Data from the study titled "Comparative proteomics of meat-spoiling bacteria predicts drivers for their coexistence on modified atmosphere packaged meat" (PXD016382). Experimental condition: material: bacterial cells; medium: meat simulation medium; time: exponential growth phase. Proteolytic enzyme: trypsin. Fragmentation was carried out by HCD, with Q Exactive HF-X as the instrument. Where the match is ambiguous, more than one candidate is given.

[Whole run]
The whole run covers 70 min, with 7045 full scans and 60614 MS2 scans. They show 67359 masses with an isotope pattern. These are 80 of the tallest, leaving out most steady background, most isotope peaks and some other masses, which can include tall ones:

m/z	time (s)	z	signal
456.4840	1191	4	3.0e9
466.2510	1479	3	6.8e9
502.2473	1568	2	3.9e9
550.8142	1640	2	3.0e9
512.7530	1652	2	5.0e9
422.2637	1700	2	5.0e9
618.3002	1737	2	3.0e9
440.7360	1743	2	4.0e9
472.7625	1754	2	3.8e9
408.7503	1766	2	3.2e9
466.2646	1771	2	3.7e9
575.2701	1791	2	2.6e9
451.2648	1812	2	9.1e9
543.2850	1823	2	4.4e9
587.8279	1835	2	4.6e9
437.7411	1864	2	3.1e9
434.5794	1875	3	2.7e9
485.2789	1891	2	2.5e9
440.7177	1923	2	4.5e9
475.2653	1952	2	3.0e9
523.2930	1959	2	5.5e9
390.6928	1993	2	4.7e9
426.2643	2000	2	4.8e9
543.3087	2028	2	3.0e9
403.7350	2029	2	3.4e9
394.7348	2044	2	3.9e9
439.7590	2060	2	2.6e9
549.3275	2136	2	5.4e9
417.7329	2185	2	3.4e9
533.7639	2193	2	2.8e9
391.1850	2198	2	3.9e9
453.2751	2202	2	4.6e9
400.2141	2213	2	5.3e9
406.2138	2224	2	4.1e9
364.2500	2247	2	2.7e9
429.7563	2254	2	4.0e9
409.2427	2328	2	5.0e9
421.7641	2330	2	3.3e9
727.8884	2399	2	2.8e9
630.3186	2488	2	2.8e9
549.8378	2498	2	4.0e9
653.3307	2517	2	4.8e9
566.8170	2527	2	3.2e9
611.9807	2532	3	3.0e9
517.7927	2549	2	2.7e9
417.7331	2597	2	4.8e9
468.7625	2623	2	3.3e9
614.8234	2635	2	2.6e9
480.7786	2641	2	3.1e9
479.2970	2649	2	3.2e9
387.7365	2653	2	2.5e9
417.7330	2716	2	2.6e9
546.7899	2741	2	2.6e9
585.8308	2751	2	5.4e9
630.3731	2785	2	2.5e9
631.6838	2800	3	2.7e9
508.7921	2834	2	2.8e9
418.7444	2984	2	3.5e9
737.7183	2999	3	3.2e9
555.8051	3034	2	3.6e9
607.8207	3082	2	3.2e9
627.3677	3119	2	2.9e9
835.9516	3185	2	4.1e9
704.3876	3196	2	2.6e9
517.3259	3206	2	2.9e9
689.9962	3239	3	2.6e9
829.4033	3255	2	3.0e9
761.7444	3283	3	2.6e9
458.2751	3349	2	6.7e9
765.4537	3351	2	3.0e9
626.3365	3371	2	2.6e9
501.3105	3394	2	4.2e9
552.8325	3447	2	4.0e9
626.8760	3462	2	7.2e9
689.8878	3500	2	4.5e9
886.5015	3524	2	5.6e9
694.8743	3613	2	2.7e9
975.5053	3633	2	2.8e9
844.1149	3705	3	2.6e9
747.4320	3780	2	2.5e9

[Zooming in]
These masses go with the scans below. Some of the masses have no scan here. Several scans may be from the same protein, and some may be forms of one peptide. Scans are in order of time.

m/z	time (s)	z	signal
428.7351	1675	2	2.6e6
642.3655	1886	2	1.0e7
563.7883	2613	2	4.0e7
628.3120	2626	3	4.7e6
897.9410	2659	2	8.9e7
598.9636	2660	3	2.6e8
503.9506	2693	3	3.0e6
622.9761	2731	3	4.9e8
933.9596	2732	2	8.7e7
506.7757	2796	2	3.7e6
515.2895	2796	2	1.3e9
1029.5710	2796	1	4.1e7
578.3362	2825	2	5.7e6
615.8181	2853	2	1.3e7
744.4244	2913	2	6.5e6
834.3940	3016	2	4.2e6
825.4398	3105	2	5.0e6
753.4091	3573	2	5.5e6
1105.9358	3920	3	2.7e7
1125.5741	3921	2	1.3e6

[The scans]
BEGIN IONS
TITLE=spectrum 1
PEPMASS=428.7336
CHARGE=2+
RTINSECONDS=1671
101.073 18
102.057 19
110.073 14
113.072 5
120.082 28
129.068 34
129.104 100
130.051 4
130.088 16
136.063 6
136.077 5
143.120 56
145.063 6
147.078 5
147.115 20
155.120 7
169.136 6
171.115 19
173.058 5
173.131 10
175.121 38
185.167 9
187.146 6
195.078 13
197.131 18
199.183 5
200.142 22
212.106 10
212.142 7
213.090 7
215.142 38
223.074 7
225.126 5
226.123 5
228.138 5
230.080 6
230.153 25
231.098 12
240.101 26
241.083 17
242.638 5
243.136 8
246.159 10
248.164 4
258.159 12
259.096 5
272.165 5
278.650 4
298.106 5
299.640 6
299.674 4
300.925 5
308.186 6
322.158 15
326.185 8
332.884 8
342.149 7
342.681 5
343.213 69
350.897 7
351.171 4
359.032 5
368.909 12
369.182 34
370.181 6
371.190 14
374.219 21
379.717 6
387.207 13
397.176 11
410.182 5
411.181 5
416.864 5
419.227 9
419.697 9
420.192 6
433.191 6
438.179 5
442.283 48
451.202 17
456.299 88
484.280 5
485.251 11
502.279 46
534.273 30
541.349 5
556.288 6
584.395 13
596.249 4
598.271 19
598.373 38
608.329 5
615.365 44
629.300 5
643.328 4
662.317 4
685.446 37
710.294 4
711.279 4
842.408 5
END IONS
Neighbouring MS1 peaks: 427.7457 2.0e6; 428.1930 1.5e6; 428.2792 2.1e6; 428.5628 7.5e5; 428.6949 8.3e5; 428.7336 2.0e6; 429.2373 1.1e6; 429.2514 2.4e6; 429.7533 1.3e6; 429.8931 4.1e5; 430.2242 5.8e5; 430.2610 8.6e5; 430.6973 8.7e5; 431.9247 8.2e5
Best candidate: EEGVVPAR
Probability correct: 99%
Could also be: none
From: 30S ribosomal protein S1 (rpsA, A0A9Q3SY01)
Labelled peaks: 102.06 [a1]; 175.12 [y1]; 231.10 [a2]; 241.08 [b2-H2O]; 246.16 [y2]; 259.10 [b2]; 298.11 [b3-H2O]; 326.19 [y3-NH3]; 343.21 [y3]; 397.18 [b4-H2O]; 442.28 [y4]; 541.35 [y5]; 598.37 [y6]

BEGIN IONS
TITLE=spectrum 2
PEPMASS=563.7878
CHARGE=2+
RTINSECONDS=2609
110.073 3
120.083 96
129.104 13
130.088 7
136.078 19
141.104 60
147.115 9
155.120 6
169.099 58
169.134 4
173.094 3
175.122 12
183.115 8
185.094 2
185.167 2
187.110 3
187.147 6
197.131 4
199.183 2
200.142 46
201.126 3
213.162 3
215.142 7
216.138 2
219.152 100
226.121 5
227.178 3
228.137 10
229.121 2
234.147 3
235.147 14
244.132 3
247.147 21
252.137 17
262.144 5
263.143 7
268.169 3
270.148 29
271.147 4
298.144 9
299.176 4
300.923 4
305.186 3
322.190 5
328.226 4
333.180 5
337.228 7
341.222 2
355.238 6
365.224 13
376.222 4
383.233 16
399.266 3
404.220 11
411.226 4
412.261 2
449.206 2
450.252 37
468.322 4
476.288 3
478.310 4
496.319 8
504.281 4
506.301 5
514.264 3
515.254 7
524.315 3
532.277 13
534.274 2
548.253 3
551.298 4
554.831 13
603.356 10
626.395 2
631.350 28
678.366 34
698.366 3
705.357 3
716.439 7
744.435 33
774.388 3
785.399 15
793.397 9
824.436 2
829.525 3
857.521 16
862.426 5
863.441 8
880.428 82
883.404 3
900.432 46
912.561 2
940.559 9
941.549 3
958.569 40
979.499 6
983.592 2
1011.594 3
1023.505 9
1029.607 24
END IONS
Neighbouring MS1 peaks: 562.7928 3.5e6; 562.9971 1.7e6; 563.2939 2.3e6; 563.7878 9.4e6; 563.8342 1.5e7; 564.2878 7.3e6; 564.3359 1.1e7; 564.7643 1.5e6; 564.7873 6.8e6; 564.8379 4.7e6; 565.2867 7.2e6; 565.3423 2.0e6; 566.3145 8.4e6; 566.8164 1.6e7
Best candidate: FVSDLN(+0.98)QFR
Probability correct: 98%
Could also be: none
From: 30S ribosomal protein S1 (rpsA, A0A9Q3SY01)
Labelled peaks: 120.08 [immonium F]; 175.12 [y1]; 219.15 [a2]; 247.15 [b2]; 322.19 [y2]; 449.21 [b4]; 450.25 [y3]; 548.25 [y4-NH3]; 678.37 [y5]; 793.40 [y6]; 880.43 [y7]; 979.50 [y8]

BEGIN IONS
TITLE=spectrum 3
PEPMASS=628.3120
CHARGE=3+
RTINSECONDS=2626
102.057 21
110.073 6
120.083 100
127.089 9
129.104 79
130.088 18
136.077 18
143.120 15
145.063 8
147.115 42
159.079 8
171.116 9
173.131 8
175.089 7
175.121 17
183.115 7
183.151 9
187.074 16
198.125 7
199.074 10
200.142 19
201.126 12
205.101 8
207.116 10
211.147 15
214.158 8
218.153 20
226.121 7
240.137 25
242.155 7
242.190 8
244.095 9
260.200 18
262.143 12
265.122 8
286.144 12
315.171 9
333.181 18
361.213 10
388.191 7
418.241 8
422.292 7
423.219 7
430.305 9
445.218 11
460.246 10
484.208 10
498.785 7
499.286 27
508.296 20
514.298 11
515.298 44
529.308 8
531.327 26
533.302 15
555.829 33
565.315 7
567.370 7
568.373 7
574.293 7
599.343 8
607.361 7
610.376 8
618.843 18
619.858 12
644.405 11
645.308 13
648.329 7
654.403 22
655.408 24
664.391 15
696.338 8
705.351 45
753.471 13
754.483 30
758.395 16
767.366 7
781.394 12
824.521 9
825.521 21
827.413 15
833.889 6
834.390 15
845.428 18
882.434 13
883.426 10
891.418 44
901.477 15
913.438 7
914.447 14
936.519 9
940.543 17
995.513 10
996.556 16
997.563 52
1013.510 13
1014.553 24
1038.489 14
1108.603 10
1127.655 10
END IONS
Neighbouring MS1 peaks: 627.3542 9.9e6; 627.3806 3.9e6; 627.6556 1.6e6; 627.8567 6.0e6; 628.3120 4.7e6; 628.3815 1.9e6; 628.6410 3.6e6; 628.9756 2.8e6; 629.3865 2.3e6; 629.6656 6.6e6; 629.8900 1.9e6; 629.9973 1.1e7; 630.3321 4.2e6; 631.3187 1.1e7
Best candidate: KAW(+15.99)ENLSFGEGDTVDAK
Probability correct: 35%
Could also be: none
From: 30S ribosomal protein S1 (rpsA, A0A9Q3SY01), if the peptide is right
Labelled peaks: 102.06 [immonium E]; 120.08 [immonium F]; 129.10 [y1-H2O]; 130.09 [y1-NH3]; 147.12 [y1]; 183.12 [b2-NH3]; 200.14 [b2]; 201.13 [y2-NH3]; 218.15 [y2]; 244.10 [internal-GEG]; 286.14 [internal-VDA]; 315.17 [y3-H2O]; 333.18 [y3]; 423.22 [b7++]; 533.30 [y5]; 645.31 [b5]; 648.33 [y6]; 705.35 [y7]; 758.40 [b6]; 827.41 [b7-H2O]; 834.39 [y8]; 845.43 [b7]; 891.42 [y9]; 1038.49 [y10]

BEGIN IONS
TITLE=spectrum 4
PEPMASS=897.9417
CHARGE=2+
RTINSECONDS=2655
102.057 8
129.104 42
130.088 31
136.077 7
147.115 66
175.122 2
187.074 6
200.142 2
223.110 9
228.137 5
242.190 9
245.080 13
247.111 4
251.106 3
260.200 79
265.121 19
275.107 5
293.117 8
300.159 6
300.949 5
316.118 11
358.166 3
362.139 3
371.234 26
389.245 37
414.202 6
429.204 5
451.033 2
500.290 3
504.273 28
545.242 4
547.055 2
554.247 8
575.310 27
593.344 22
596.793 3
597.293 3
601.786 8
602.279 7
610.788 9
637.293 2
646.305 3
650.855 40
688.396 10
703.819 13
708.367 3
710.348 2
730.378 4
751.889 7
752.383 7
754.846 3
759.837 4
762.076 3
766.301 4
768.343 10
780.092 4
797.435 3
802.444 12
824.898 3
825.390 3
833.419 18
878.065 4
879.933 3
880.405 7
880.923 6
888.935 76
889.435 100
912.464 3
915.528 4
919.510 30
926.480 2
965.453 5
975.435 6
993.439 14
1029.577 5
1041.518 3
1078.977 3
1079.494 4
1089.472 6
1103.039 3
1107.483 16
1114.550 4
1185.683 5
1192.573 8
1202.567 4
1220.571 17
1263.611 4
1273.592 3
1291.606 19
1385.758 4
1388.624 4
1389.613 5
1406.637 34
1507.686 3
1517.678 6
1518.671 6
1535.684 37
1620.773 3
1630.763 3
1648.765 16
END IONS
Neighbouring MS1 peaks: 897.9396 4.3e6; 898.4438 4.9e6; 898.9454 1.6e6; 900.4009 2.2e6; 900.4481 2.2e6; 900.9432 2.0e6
Best candidate: EYSDDRNINLADELK
Probability correct: 99%
Could also be: none
From: 30S ribosomal protein S1 (rpsA, A0A9Q3SY01)
Labelled peaks: 102.06 [a1]; 129.10 [y1-H2O]; 130.09 [y1-NH3]; 136.08 [immonium Y]; 147.12 [y1]; 187.07 [internal-AD]; 200.14 [internal-NI-CO]; 223.11 [internal-YS-CO]; 228.14 [internal-NI]; 242.19 [y2-H2O]; 245.08 [internal-DE]; 251.11 [internal-YS]; 260.20 [y2]; 265.12 [a2]; 275.11 [b2-H2O]; 293.12 [b2]; 300.16 [internal-LAD]; 316.12 [internal-ADE]; 358.17 [internal-DEL]; 362.14 [b3-H2O]; 371.23 [y3-H2O]; 389.25 [y3]; 414.20 [internal-NLAD]; 429.20 [internal-LADE]; 504.27 [y4]; 545.24 [b9-H2O++]; 554.25 [b9++]; 575.31 [y5]; 593.34 [y10++]; 601.79 [b10-H2O++]; 602.28 [b10-NH3++]; 610.79 [b10++]; 646.31 [b11++]; 650.86 [y11++]; 688.40 [y6]; 703.82 [b12++]; 708.37 [y12++]; 751.89 [y13++]; 759.84 [b13-NH3++]; 768.34 [b13++]; 802.44 [y7]; 824.90 [y14-NH3++]; 833.42 [y14++]; 888.94 [prec-H2O++]; 889.44 [prec-NH3++]; 915.53 [y8]; 975.44 [b8-H2O]; 993.44 [b8]; 1029.58 [y9]; 1079.49 [a9]; 1089.47 [b9-H2O]; 1107.48 [b9]; 1185.68 [y10]; 1192.57 [a10]; 1202.57 [b10-H2O]; 1220.57 [b10]; 1263.61 [a11]; 1273.59 [b11-H2O]; 1291.61 [b11]; 1388.62 [b12-H2O]; 1389.61 [b12-NH3]; 1406.64 [b12]; 1507.69 [a13]; 1517.68 [b13-H2O]; 1518.67 [b13-H2O 13C]; 1535.68 [b13]; 1620.77 [a14]; 1630.76 [b14-H2O]; 1648.77 [b14]

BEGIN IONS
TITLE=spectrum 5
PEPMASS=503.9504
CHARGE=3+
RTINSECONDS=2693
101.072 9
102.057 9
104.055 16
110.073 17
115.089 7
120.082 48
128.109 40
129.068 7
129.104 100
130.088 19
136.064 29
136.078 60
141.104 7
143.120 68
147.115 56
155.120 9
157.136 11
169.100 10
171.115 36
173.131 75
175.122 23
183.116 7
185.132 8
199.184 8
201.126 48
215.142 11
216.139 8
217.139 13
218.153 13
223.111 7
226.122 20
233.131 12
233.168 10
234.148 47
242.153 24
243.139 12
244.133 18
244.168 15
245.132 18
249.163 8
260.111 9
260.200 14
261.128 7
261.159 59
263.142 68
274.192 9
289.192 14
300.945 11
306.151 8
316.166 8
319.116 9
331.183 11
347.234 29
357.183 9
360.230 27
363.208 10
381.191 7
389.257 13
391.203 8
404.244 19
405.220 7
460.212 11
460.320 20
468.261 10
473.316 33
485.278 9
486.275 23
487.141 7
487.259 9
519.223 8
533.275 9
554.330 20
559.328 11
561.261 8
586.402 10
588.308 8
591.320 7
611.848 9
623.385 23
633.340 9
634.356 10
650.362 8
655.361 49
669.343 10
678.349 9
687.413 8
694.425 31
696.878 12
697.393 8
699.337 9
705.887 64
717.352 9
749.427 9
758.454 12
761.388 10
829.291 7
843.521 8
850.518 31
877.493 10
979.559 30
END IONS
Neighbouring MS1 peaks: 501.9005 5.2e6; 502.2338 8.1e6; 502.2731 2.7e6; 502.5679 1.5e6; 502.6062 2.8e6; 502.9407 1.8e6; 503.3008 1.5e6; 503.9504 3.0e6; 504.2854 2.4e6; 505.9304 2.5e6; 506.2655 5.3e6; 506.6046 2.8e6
Best candidate: VTSDKEGVAYLLSK
Probability correct: 99%
Could also be: none
From: 30S ribosomal protein S1 (rpsA, A0A9Q3SY01)
Labelled peaks: 102.06 [immonium E]; 129.10 [y1-H2O]; 130.09 [y1-NH3]; 136.08 [immonium Y]; 147.12 [y1]; 173.13 [a2]; 183.12 [b2-H2O]; 201.13 [b2]; 216.14 [y2-H2O]; 234.15 [y2]; 347.23 [y3]; 357.18 [internal-EGVA]; 391.20 [internal-GVAY]; 460.21 [internal-SDKE]; 460.32 [y4]; 554.33 [y10++]; 611.85 [y11++]; 623.39 [y5]; 655.36 [y12++]; 694.43 [y6]; 696.88 [y13-H2O++]; 699.34 [b7-H2O]; 705.89 [y13++]; 717.35 [b7]; 850.52 [y8]; 979.56 [y9]

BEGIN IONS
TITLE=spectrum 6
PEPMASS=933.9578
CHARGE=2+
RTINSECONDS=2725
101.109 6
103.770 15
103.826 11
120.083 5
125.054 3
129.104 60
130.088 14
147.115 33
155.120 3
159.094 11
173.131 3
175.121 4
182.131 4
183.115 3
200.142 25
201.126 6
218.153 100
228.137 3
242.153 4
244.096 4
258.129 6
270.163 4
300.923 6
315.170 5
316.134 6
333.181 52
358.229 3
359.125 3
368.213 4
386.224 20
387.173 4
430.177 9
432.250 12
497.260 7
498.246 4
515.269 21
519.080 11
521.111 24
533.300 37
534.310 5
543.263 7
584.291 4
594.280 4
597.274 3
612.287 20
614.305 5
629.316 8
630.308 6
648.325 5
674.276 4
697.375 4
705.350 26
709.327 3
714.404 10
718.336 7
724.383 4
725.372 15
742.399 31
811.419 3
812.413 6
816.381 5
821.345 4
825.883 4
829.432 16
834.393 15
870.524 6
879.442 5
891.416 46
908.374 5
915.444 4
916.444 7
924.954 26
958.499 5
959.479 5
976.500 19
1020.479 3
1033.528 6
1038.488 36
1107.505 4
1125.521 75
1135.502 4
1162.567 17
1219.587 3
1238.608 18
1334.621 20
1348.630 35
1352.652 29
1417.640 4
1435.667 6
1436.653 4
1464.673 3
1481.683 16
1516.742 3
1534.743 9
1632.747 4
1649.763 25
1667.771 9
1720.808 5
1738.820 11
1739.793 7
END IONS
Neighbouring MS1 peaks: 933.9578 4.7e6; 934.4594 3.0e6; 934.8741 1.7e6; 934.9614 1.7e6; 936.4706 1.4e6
Best candidate: KAWENLSFGEGDTVDAK
Probability correct: 99%
Could also be: none
From: 30S ribosomal protein S1 (rpsA, A0A9Q3SY01)
Labelled peaks: 101.11 [a1]; 120.08 [immonium F]; 129.10 [y1-H2O]; 130.09 [y1-NH3]; 147.12 [y1]; 159.09 [immonium W]; 182.13 [b2-H2O]; 183.12 [b2-NH3]; 200.14 [b2]; 201.13 [y2-NH3]; 218.15 [y2]; 228.14 [internal-NL]; 244.10 [internal-EN]; 258.13 [internal-AW]; 315.17 [y3-H2O]; 316.13 [internal-WE]; 333.18 [y3]; 358.23 [a3]; 359.13 [internal-GEGD]; 368.21 [b3-H2O]; 386.22 [b3]; 387.17 [internal-AWE]; 430.18 [internal-WEN]; 432.25 [y4]; 497.26 [b4-H2O]; 498.25 [b4-NH3]; 515.27 [b4]; 533.30 [y5]; 543.26 [internal-WENL]; 612.29 [b5-NH3]; 629.32 [b5]; 648.33 [y6]; 705.35 [y7]; 709.33 [b13-H2O++]; 714.40 [a6]; 718.34 [b13++]; 724.38 [b6-H2O]; 725.37 [b6-NH3]; 742.40 [b6]; 811.42 [b7-H2O]; 816.38 [y8-H2O]; 825.88 [y15-NH3++]; 829.43 [b7]; 834.39 [y8]; 891.42 [y9]; 924.95 [prec-H2O++]; 958.50 [b8-H2O]; 959.48 [b8-NH3]; 976.50 [b8]; 1020.48 [y10-H2O]; 1033.53 [b9]; 1038.49 [y10]; 1107.51 [y11-H2O]; 1125.52 [y11]; 1162.57 [b10]; 1219.59 [b11]; 1238.61 [y12]; 1334.62 [b12]; 1352.65 [y13]; 1435.67 [b13]; 1464.67 [y14-NH3]; 1481.68 [y14]; 1534.74 [b14]; 1632.75 [b15-NH3]; 1649.76 [b15]; 1667.77 [y15]; 1720.81 [b16]; 1738.82 [y16]

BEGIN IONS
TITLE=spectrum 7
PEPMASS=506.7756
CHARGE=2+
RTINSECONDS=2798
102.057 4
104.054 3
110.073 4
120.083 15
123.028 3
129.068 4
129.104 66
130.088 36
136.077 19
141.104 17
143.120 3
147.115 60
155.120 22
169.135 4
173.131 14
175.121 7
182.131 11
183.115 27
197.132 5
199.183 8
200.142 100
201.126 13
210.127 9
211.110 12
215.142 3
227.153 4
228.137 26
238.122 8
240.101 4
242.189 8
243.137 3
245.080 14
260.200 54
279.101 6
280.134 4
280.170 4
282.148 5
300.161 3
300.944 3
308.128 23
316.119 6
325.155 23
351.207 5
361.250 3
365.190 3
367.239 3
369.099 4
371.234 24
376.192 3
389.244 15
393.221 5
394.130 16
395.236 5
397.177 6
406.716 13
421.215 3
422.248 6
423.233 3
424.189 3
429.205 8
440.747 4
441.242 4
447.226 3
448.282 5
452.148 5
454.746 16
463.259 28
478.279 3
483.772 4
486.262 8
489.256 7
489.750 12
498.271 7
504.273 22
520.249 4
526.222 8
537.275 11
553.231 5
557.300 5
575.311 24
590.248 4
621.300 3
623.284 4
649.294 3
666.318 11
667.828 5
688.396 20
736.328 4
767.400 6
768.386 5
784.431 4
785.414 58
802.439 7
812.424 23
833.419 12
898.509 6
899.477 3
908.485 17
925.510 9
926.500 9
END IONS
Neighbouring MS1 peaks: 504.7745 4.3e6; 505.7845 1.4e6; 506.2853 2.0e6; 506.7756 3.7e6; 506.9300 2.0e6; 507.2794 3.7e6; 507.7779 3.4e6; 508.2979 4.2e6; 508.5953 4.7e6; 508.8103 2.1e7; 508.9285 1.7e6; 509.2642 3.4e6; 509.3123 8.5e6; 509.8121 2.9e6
Compared with scan 4, the neutral mass is about 782.33 Da lighter. Shared peaks include that scan's y1, y2, y3, y4, y5 and y6. Moved by the same mass: scan 4's b9 to 325.16 (b3 here).
Best candidate: NIN(-17.03)LADELK
Probability correct: 75%
Could also be: none
From: 30S ribosomal protein S1 (rpsA, A0A9Q3SY01), if the peptide is right
Labelled peaks: 102.06 [immonium E]; 129.10 [y1-H2O]; 130.09 [y1-NH3]; 147.12 [y1]; 200.14 [a2]; 210.13 [b2-H2O]; 211.11 [b2-NH3]; 215.14 [internal-EL-CO]; 228.14 [b2]; 242.19 [y2-H2O]; 243.14 [internal-EL]; 245.08 [internal-DE]; 260.20 [y2]; 282.15 [internal-N(-17.03)LA]; 300.16 [internal-LAD]; 308.13 [b3-NH3]; 316.12 [internal-ADE]; 325.16 [b3]; 371.23 [y3-H2O]; 389.24 [y3]; 395.24 [internal-IN(-17.03)LA]; 397.18 [internal-N(-17.03)LAD]; 421.22 [b4-NH3]; 429.21 [internal-LADE]; 440.75 [y8-H2O++]; 441.24 [y8-NH3++]; 486.26 [y4-H2O]; 504.27 [y4]; 557.30 [y5-H2O]; 575.31 [y5]; 688.40 [y6]; 736.33 [b7-NH3]; 767.40 [y7-H2O]; 768.39 [y7-NH3]; 785.41 [y7]

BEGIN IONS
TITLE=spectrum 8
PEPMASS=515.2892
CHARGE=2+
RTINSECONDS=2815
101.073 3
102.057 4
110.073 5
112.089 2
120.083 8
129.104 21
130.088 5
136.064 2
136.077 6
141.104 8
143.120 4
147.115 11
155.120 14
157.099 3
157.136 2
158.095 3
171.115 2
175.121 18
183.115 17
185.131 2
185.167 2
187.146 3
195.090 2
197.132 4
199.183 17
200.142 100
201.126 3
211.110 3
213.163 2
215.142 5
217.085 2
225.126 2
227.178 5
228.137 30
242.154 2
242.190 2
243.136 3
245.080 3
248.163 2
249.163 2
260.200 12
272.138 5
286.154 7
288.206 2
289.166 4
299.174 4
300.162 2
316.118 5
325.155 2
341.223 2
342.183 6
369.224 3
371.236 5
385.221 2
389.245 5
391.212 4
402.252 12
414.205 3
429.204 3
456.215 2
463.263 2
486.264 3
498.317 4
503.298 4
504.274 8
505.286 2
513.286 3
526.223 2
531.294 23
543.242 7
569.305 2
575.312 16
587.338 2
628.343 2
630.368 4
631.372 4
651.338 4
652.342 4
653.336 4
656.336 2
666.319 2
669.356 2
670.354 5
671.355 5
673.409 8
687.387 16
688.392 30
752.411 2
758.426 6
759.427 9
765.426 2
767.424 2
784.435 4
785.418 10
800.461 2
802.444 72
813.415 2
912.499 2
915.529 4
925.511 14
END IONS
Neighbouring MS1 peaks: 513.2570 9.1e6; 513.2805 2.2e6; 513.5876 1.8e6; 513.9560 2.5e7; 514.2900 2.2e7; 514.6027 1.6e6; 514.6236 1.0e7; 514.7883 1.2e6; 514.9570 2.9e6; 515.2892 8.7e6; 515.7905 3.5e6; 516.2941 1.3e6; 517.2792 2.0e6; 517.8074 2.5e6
Compared with scan 4, this peptide measures about 765.30 Da lighter. Shared peaks include scan 4's y1, y2, y3, y4, y5, y6, y7 and y8. Moved by the same mass: that scan's b8 to 228.14 (b2 here), b9 to 342.18 (b3 here).
Best candidate: NINLADELK
Probability correct: 99%
Could also be: none
From: 30S ribosomal protein S1 (rpsA, A0A9Q3SY01)
Labelled peaks: 102.06 [immonium E]; 129.10 [y1-H2O]; 130.09 [y1-NH3]; 147.12 [y1]; 157.14 [internal-LA-CO]; 185.13 [internal-LA]; 200.14 [a2]; 211.11 [b2-NH3]; 215.14 [internal-EL-CO]; 217.09 [internal-DE-CO]; 225.13 [internal-EL-H2O]; 228.14 [b2]; 242.19 [y2-H2O]; 243.14 [internal-EL]; 245.08 [internal-DE]; 260.20 [y2]; 299.17 [internal-NLA]; 300.16 [internal-LAD]; 316.12 [internal-ADE]; 325.16 [b3-NH3]; 341.22 [internal-INL]; 342.18 [b3]; 371.24 [y3-H2O]; 389.25 [y3]; 414.21 [internal-NLAD]; 429.20 [internal-LADE]; 486.26 [y4-H2O]; 504.27 [y4]; 575.31 [y5]; 688.39 [y6]; 784.44 [y7-H2O]; 785.42 [y7-NH3]; 802.44 [y7]; 915.53 [y8]
Further peaks fit a co-eluting peptide: LM(+15.99)HGLTLAGVELNR (3+), giving 175.12 [y1]; 289.17 [y2]; 402.25 [y3]; 531.29 [y4]; 630.37 [y5]; 687.39 [y6]; 758.43 [y7]

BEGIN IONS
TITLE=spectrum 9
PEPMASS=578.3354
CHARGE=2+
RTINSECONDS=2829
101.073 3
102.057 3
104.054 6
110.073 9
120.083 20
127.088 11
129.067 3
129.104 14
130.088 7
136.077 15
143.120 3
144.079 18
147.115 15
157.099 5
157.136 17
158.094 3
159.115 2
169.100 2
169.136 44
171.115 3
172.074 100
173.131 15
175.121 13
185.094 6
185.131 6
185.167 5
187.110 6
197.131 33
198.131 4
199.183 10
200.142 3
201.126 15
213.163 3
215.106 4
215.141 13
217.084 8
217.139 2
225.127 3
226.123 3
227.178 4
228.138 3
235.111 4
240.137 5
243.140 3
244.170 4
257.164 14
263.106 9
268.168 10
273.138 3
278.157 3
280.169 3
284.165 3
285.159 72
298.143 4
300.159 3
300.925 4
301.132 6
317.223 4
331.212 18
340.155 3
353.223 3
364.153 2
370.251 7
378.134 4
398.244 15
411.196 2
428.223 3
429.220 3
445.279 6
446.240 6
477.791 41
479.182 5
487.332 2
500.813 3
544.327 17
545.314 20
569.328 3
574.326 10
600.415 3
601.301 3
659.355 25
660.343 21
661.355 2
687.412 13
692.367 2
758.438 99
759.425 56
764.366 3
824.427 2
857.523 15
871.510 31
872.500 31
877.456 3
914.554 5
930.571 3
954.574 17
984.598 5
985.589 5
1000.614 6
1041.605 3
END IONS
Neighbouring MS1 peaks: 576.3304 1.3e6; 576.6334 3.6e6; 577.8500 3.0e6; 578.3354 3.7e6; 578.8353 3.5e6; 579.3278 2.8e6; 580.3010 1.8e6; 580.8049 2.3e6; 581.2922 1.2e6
Best candidate: (+57.02)-GGLIVDVNGVR
Probability correct: 75%
Could also be: none
From: 30S ribosomal protein S1 (rpsA, A0A9Q3SY01), if the peptide is right
Labelled peaks: 144.08 [a2]; 158.09 [y1-NH3]; 172.07 [b2]; 175.12 [y1]; 257.16 [a3]; 285.16 [b3]; 331.21 [y3]; 370.25 [a4]; 398.24 [b4]; 544.33 [y5]; 569.33 [prec-H2O++]; 659.36 [y6]; 871.51 [y8]; 984.60 [y9]

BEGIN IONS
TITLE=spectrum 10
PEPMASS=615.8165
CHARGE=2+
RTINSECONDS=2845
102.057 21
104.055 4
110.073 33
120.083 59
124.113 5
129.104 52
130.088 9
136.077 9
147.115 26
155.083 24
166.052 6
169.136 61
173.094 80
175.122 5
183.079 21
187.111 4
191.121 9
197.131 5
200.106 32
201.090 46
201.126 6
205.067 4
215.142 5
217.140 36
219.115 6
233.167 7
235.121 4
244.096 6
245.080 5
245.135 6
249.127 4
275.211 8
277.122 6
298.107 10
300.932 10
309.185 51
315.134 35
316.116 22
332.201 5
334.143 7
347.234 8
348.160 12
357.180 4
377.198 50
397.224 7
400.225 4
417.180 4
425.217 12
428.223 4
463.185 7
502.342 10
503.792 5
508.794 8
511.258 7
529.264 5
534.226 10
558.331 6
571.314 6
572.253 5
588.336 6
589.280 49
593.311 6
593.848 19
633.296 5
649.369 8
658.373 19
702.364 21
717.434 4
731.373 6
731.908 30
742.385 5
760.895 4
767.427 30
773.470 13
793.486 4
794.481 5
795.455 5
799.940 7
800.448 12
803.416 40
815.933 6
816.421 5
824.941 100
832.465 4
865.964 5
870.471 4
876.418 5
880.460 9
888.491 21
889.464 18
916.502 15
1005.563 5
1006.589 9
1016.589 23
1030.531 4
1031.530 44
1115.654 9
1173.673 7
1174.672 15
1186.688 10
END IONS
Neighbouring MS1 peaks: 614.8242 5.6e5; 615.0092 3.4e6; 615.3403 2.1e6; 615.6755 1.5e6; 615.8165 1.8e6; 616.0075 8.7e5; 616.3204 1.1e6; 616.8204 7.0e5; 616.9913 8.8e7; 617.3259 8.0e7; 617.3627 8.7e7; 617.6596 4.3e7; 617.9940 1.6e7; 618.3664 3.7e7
Best candidate: no confident match

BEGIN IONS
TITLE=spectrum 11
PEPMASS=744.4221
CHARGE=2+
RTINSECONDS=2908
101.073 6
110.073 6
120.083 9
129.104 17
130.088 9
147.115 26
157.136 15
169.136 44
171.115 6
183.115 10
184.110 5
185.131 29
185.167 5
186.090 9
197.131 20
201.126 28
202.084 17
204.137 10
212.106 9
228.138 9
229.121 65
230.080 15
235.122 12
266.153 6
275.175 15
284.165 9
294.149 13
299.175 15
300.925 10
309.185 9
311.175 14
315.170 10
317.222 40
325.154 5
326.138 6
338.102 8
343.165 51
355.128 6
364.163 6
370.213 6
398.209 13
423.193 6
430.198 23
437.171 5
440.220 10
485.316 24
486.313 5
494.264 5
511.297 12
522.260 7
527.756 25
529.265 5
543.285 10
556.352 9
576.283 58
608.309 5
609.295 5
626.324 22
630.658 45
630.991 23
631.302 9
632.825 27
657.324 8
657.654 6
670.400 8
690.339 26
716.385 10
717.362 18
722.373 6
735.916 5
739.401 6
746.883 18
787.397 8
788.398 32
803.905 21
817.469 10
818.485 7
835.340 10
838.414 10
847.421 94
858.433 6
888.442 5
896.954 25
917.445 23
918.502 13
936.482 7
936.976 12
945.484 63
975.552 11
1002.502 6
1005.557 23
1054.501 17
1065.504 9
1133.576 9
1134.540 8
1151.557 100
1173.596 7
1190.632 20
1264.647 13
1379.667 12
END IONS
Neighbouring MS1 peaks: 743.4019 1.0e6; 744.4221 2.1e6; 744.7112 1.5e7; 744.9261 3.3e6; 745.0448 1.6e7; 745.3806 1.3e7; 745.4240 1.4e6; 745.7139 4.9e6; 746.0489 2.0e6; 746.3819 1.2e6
Best candidate: LAIGQSTFNAPIAGK
Probability correct: 90%
Could also be: none
From: Lactose and galactose permease, GPH translocator family (C122C_1102, A0ABM9V9M3)
Labelled peaks: 101.07 [immonium Q]; 120.08 [immonium F]; 129.10 [y1-H2O]; 130.09 [y1-NH3]; 147.12 [y1]; 157.14 [a2]; 185.13 [b2]; 204.14 [y2]; 275.18 [y3]; 485.32 [y5]; 556.35 [y6]; 670.40 [y7]; 735.92 [prec-NH3++]; 817.47 [y8]; 1005.56 [y10]; 1173.60 [y12-NH3]; 1190.63 [y12]
Further peaks fit a co-eluting peptide: LDNPVSNLDLPHEAGNNDGLK (3+), giving 229.12 [b2]; 317.22 [y3]; 343.17 [b3]; 440.22 [b4]; 626.32 [b6]; 717.36 [y7]; 788.40 [y8]; 917.45 [y9]; 1054.50 [y10]; 1151.56 [y11]; 1264.65 [y12]; 1379.67 [y13]

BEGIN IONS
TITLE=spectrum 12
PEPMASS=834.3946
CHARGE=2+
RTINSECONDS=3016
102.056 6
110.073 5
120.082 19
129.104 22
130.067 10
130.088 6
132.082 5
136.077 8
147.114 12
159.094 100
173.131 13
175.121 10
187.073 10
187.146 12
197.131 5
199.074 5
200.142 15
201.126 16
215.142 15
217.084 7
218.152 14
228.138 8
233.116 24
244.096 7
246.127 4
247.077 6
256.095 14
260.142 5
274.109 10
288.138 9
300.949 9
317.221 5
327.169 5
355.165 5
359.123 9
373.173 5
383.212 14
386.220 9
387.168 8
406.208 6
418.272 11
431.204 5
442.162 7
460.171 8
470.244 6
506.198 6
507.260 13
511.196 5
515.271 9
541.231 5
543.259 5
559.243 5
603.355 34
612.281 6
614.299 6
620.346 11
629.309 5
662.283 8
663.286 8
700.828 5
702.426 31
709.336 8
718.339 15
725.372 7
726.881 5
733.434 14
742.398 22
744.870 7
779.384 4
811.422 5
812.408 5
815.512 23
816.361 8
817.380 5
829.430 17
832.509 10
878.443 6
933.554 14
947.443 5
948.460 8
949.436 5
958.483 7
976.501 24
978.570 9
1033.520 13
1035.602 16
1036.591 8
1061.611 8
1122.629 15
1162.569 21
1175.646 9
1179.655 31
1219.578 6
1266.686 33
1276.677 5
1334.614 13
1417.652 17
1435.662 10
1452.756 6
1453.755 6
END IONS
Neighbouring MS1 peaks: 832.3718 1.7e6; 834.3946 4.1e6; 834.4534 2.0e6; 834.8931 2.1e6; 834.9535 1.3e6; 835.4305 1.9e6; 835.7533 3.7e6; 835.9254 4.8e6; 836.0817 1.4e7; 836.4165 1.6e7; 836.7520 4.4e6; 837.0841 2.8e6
Relative to scan 6, this peptide measures about 199.13 Da lighter. The peaks in common include that scan's b7, b8, b9, b10, b11, b12, b13 and b13++. Shifted by that mass: scan 6's y4 to 233.12 (y2 here).
Best candidate: KAWENLSFGEGDTVD
Probability correct: 99%
Could also be: none
From: 30S ribosomal protein S1 (rpsA, A0A9Q3SY01)
Labelled peaks: 102.06 [immonium E]; 120.08 [immonium F]; 159.09 [immonium W]; 200.14 [b2]; 233.12 [y2]; 244.10 [internal-GEG]; 256.10 [internal-GDT-H2O]; 274.11 [internal-GDT]; 359.12 [internal-GEGD]; 373.17 [internal-GDTV]; 386.22 [b3]; 387.17 [internal-AWE]; 406.21 [b7-H2O++]; 515.27 [b4]; 543.26 [internal-WENL]; 612.28 [b5-NH3]; 629.31 [b5]; 709.34 [b13-H2O++]; 718.34 [b13++]; 725.37 [b6-NH3]; 742.40 [b6]; 811.42 [b7-H2O]; 812.41 [b7-NH3]; 829.43 [b7]; 958.48 [b8-H2O]; 976.50 [b8]; 1033.52 [b9]; 1162.57 [b10]; 1219.58 [b11]; 1334.61 [b12]; 1417.65 [b13-H2O]; 1435.66 [b13]

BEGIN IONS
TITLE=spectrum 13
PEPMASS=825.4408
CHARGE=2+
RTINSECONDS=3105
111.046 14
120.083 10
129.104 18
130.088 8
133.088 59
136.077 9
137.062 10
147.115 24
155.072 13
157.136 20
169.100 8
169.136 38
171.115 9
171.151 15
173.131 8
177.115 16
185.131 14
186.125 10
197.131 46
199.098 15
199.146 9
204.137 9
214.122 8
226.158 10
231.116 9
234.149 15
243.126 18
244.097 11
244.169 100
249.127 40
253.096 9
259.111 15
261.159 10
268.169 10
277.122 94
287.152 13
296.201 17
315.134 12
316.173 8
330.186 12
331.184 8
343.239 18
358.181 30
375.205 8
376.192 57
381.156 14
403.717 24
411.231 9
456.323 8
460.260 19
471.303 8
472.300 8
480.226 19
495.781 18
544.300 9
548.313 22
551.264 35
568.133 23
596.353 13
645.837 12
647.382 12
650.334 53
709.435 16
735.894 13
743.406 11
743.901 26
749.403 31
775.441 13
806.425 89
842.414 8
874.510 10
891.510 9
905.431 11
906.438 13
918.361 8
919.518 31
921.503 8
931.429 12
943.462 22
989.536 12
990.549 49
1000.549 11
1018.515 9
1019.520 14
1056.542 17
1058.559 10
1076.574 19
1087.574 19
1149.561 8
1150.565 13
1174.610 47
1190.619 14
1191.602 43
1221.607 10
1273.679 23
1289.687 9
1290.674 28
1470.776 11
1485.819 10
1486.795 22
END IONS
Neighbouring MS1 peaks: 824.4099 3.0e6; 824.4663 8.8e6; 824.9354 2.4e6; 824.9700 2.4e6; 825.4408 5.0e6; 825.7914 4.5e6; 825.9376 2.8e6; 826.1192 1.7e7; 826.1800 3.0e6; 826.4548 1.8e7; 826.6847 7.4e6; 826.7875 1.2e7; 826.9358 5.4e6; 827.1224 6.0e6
Best candidate: EFVVSSSDNDIIVPK selected as M+1
Probability correct: 99%
Could also be: none
From: Lactose and galactose permease, GPH translocator family (C122C_1102, A0ABM9V9M3)
Labelled peaks: 120.08 [immonium F]; 129.10 [y1-H2O]; 130.09 [y1-NH3]; 147.12 [y1]; 226.16 [y2-H2O]; 244.17 [y2]; 249.13 [a2]; 259.11 [b2-H2O]; 277.12 [b2]; 343.24 [y3]; 358.18 [b3-H2O]; 376.19 [b3]; 456.32 [y4]; 1000.55 [y9]; 1087.57 [y10]; 1174.61 [y11]; 1273.68 [y12]

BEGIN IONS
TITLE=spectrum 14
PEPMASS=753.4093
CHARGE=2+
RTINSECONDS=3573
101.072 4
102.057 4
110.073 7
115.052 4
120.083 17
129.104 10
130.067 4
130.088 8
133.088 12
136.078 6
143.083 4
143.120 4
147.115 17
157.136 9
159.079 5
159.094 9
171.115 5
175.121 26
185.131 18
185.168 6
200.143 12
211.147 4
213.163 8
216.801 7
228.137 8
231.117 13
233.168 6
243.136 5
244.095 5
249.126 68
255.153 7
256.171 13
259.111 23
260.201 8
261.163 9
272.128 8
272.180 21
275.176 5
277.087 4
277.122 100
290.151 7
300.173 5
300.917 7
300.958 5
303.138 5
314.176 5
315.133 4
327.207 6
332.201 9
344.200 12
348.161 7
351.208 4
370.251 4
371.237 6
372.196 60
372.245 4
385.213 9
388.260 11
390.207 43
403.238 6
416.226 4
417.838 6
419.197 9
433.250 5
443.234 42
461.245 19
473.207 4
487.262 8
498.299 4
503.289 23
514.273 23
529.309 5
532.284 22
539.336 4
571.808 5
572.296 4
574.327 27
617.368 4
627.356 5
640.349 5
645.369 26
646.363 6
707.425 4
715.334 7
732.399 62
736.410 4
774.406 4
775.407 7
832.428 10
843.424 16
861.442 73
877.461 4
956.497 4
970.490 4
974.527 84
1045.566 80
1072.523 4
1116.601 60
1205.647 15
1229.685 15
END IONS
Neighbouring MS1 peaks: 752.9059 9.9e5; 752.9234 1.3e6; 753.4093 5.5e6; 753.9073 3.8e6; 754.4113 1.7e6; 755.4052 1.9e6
Best candidate: EFLAALESAADQIK
Probability correct: 99%
Could also be: none
From: 30S ribosomal protein S1 (rpsA, A0A9Q3SY01)
Labelled peaks: 101.07 [immonium Q]; 102.06 [a1]; 120.08 [immonium F]; 129.10 [y1-H2O]; 130.09 [y1-NH3]; 143.08 [internal-AA]; 147.12 [y1]; 157.14 [internal-LA-CO]; 159.08 [internal-SA]; 185.13 [internal-LA]; 233.17 [internal-FL-CO]; 243.14 [internal-LE]; 244.10 [internal-DQ]; 249.13 [a2]; 256.17 [internal-LAA]; 259.11 [b2-H2O]; 260.20 [y2]; 261.16 [internal-FL]; 277.12 [b2]; 314.18 [internal-ALE]; 315.13 [internal-ADQ]; 332.20 [internal-FLA]; 370.25 [y3-H2O]; 371.24 [y3-NH3]; 372.20 [b3-H2O]; 385.21 [internal-AALE]; 388.26 [y3]; 390.21 [b3]; 403.24 [internal-FLAA]; 433.25 [a4]; 443.23 [b4-H2O]; 461.25 [b4]; 503.29 [y4]; 514.27 [b5-H2O]; 532.28 [b5]; 574.33 [y5]; 627.36 [b6-H2O]; 645.37 [b6]; 732.40 [y7]; 774.41 [b7]; 861.44 [b8]; 974.53 [y9]; 1045.57 [y10]; 1116.60 [y11]; 1229.69 [y12]

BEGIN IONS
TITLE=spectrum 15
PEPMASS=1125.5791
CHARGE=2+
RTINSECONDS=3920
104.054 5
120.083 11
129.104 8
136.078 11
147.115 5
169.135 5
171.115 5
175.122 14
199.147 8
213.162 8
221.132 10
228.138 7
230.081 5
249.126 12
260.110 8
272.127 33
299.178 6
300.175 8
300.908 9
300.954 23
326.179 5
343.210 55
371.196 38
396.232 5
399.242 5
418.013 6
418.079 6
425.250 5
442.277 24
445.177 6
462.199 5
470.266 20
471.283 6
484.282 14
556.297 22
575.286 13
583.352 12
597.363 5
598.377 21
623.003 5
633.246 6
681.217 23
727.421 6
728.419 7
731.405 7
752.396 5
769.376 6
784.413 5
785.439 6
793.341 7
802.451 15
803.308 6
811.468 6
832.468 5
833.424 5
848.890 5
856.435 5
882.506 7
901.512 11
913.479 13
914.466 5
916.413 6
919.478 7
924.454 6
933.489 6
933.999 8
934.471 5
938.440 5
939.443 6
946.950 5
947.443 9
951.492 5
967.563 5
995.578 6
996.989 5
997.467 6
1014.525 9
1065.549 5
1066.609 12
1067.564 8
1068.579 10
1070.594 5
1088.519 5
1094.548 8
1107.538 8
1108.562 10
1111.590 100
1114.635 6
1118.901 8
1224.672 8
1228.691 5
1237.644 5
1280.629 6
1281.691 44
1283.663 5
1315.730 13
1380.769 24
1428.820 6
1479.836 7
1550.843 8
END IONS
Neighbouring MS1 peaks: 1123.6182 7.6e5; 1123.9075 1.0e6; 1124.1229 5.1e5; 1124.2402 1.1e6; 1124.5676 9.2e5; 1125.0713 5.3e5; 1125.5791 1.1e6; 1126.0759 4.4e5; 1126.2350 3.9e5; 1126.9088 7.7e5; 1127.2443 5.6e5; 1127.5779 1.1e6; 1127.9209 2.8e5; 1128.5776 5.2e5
Against scan 1, the neutral mass is about 1393.69 Da heavier. The peaks in common include that scan's y1, y3, y4 and y6.
Best candidate: IDNDNQAVVGLPTGEEGVVPAR
Probability correct: 99%
Could also be: none
From: 30S ribosomal protein S1 (rpsA, A0A9Q3SY01)
Labelled peaks: 175.12 [y1]; 326.18 [y3-NH3]; 343.21 [y3]; 425.25 [y4-NH3]; 442.28 [y4]; 556.30 [y11++]; 598.38 [y6]; 727.42 [y7]; 731.41 [y15-H2O++]; 856.44 [y8]; 913.48 [y9]; 1014.53 [y10]; 1094.55 [y11-NH3]; 1111.59 [y11]; 1224.67 [y12]; 1281.69 [y13]; 1380.77 [y14]; 1479.84 [y15]; 1550.84 [y16]

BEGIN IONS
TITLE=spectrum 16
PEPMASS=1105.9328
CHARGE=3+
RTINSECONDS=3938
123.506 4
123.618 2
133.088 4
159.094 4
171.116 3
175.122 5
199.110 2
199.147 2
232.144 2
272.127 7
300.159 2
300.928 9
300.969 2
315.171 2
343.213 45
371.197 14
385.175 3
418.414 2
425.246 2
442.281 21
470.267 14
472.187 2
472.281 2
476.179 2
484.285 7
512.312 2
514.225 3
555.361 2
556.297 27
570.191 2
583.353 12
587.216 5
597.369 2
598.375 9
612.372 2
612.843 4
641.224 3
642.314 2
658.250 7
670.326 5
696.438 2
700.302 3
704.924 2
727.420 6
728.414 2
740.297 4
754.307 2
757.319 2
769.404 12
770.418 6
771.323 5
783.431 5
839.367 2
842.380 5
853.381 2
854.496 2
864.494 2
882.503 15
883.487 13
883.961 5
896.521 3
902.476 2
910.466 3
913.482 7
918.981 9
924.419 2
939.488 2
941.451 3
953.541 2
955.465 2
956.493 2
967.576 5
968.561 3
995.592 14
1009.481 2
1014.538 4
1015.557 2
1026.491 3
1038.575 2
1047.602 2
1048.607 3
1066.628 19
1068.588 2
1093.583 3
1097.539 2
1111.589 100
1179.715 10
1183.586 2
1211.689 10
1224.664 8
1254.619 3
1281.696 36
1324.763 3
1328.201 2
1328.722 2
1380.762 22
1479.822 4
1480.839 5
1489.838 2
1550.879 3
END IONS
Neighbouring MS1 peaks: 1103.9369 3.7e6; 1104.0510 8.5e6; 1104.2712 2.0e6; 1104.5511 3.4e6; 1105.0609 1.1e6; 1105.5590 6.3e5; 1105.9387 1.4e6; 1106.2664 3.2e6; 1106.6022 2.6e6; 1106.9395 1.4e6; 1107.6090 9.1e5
Compared with scan 15, this peptide measures about 1065.63 Da heavier. Recurring here: that scan's y9, y10, y11, y11++, y12, y13, y14 and y15.
Best candidate: VGDVVIGELLAIDNDNQAVVGLPTGEEGVVPAR
Probability correct: 99%
Could also be: none
From: 30S ribosomal protein S1 (rpsA, A0A9Q3SY01)
Labelled peaks: 171.12 [internal-IG]; 175.12 [y1]; 199.11 [internal-PT]; 199.15 [internal-VV]; 272.13 [b3]; 300.16 [internal-IGE]; 343.21 [y3]; 371.20 [b4]; 385.18 [internal-PTGE]; 442.28 [y4]; 470.27 [b5]; 472.19 [internal-NDNQ]; 555.36 [a6]; 556.30 [y11++]; 583.35 [b6]; 598.38 [y6]; 612.84 [y12++]; 727.42 [y7]; 864.49 [b9-H2O]; 882.50 [b9]; 913.48 [y9]; 995.59 [b10]; 1014.54 [y10]; 1015.56 [y30+++]; 1048.61 [b11-H2O]; 1066.63 [b11]; 1093.58 [y11-H2O]; 1111.59 [y11]; 1179.72 [b12]; 1224.66 [y12]; 1281.70 [y13]; 1380.76 [y14]; 1479.82 [y15]; 1550.88 [y16]

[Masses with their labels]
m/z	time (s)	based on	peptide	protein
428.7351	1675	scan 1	EEGVVPAR	rpsA
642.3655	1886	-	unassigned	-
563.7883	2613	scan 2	FVSDLN(+0.98)QFR	rpsA
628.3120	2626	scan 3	KAW(+15.99)ENLSFGEGDTVDAK (only a guess)	rpsA, if the peptide is right
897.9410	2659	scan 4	EYSDDRNINLADELK	rpsA
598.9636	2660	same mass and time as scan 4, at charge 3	EYSDDRNINLADELK	rpsA
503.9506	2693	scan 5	VTSDKEGVAYLLSK	rpsA
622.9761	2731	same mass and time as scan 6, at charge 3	KAWENLSFGEGDTVDAK	rpsA
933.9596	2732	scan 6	KAWENLSFGEGDTVDAK	rpsA
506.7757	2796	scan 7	NIN(-17.03)LADELK (uncertain)	rpsA, if the peptide is right
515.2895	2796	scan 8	NINLADELK	rpsA
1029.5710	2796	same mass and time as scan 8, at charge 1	NINLADELK	rpsA
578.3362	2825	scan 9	(+57.02)-GGLIVDVNGVR (uncertain)	rpsA, if the peptide is right
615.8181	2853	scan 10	unassigned	-
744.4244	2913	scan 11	LAIGQSTFNAPIAGK	Lactose and galactose permease, GPH translocator family (A0ABM9V9M3)
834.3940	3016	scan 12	KAWENLSFGEGDTVD	rpsA
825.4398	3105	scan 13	EFVVSSSDNDIIVPK selected as M+1	Lactose and galactose permease, GPH translocator family (A0ABM9V9M3)
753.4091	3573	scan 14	EFLAALESAADQIK	rpsA
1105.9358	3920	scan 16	VGDVVIGELLAIDNDNQAVVGLPTGEEGVVPAR	rpsA
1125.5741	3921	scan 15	IDNDNQAVVGLPTGEEGVVPAR	rpsA

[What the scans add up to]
- Scans 1, 2, 4, 5, 6, 8, 12, 14, 15 and 16: 10 peptides of 30S ribosomal protein S1 (rpsA, A0A9Q3SY01). These scans cover residues 7-68, 81-94, 101-117 and 146-154 of its 397 residues. Scans 3, 7 and 9 may belong here too.
- Scans 11 and 13: 2 peptides of Lactose and galactose permease, GPH translocator family (C122C_1102, A0ABM9V9M3). These scans cover residues 471-500 of its 642 residues.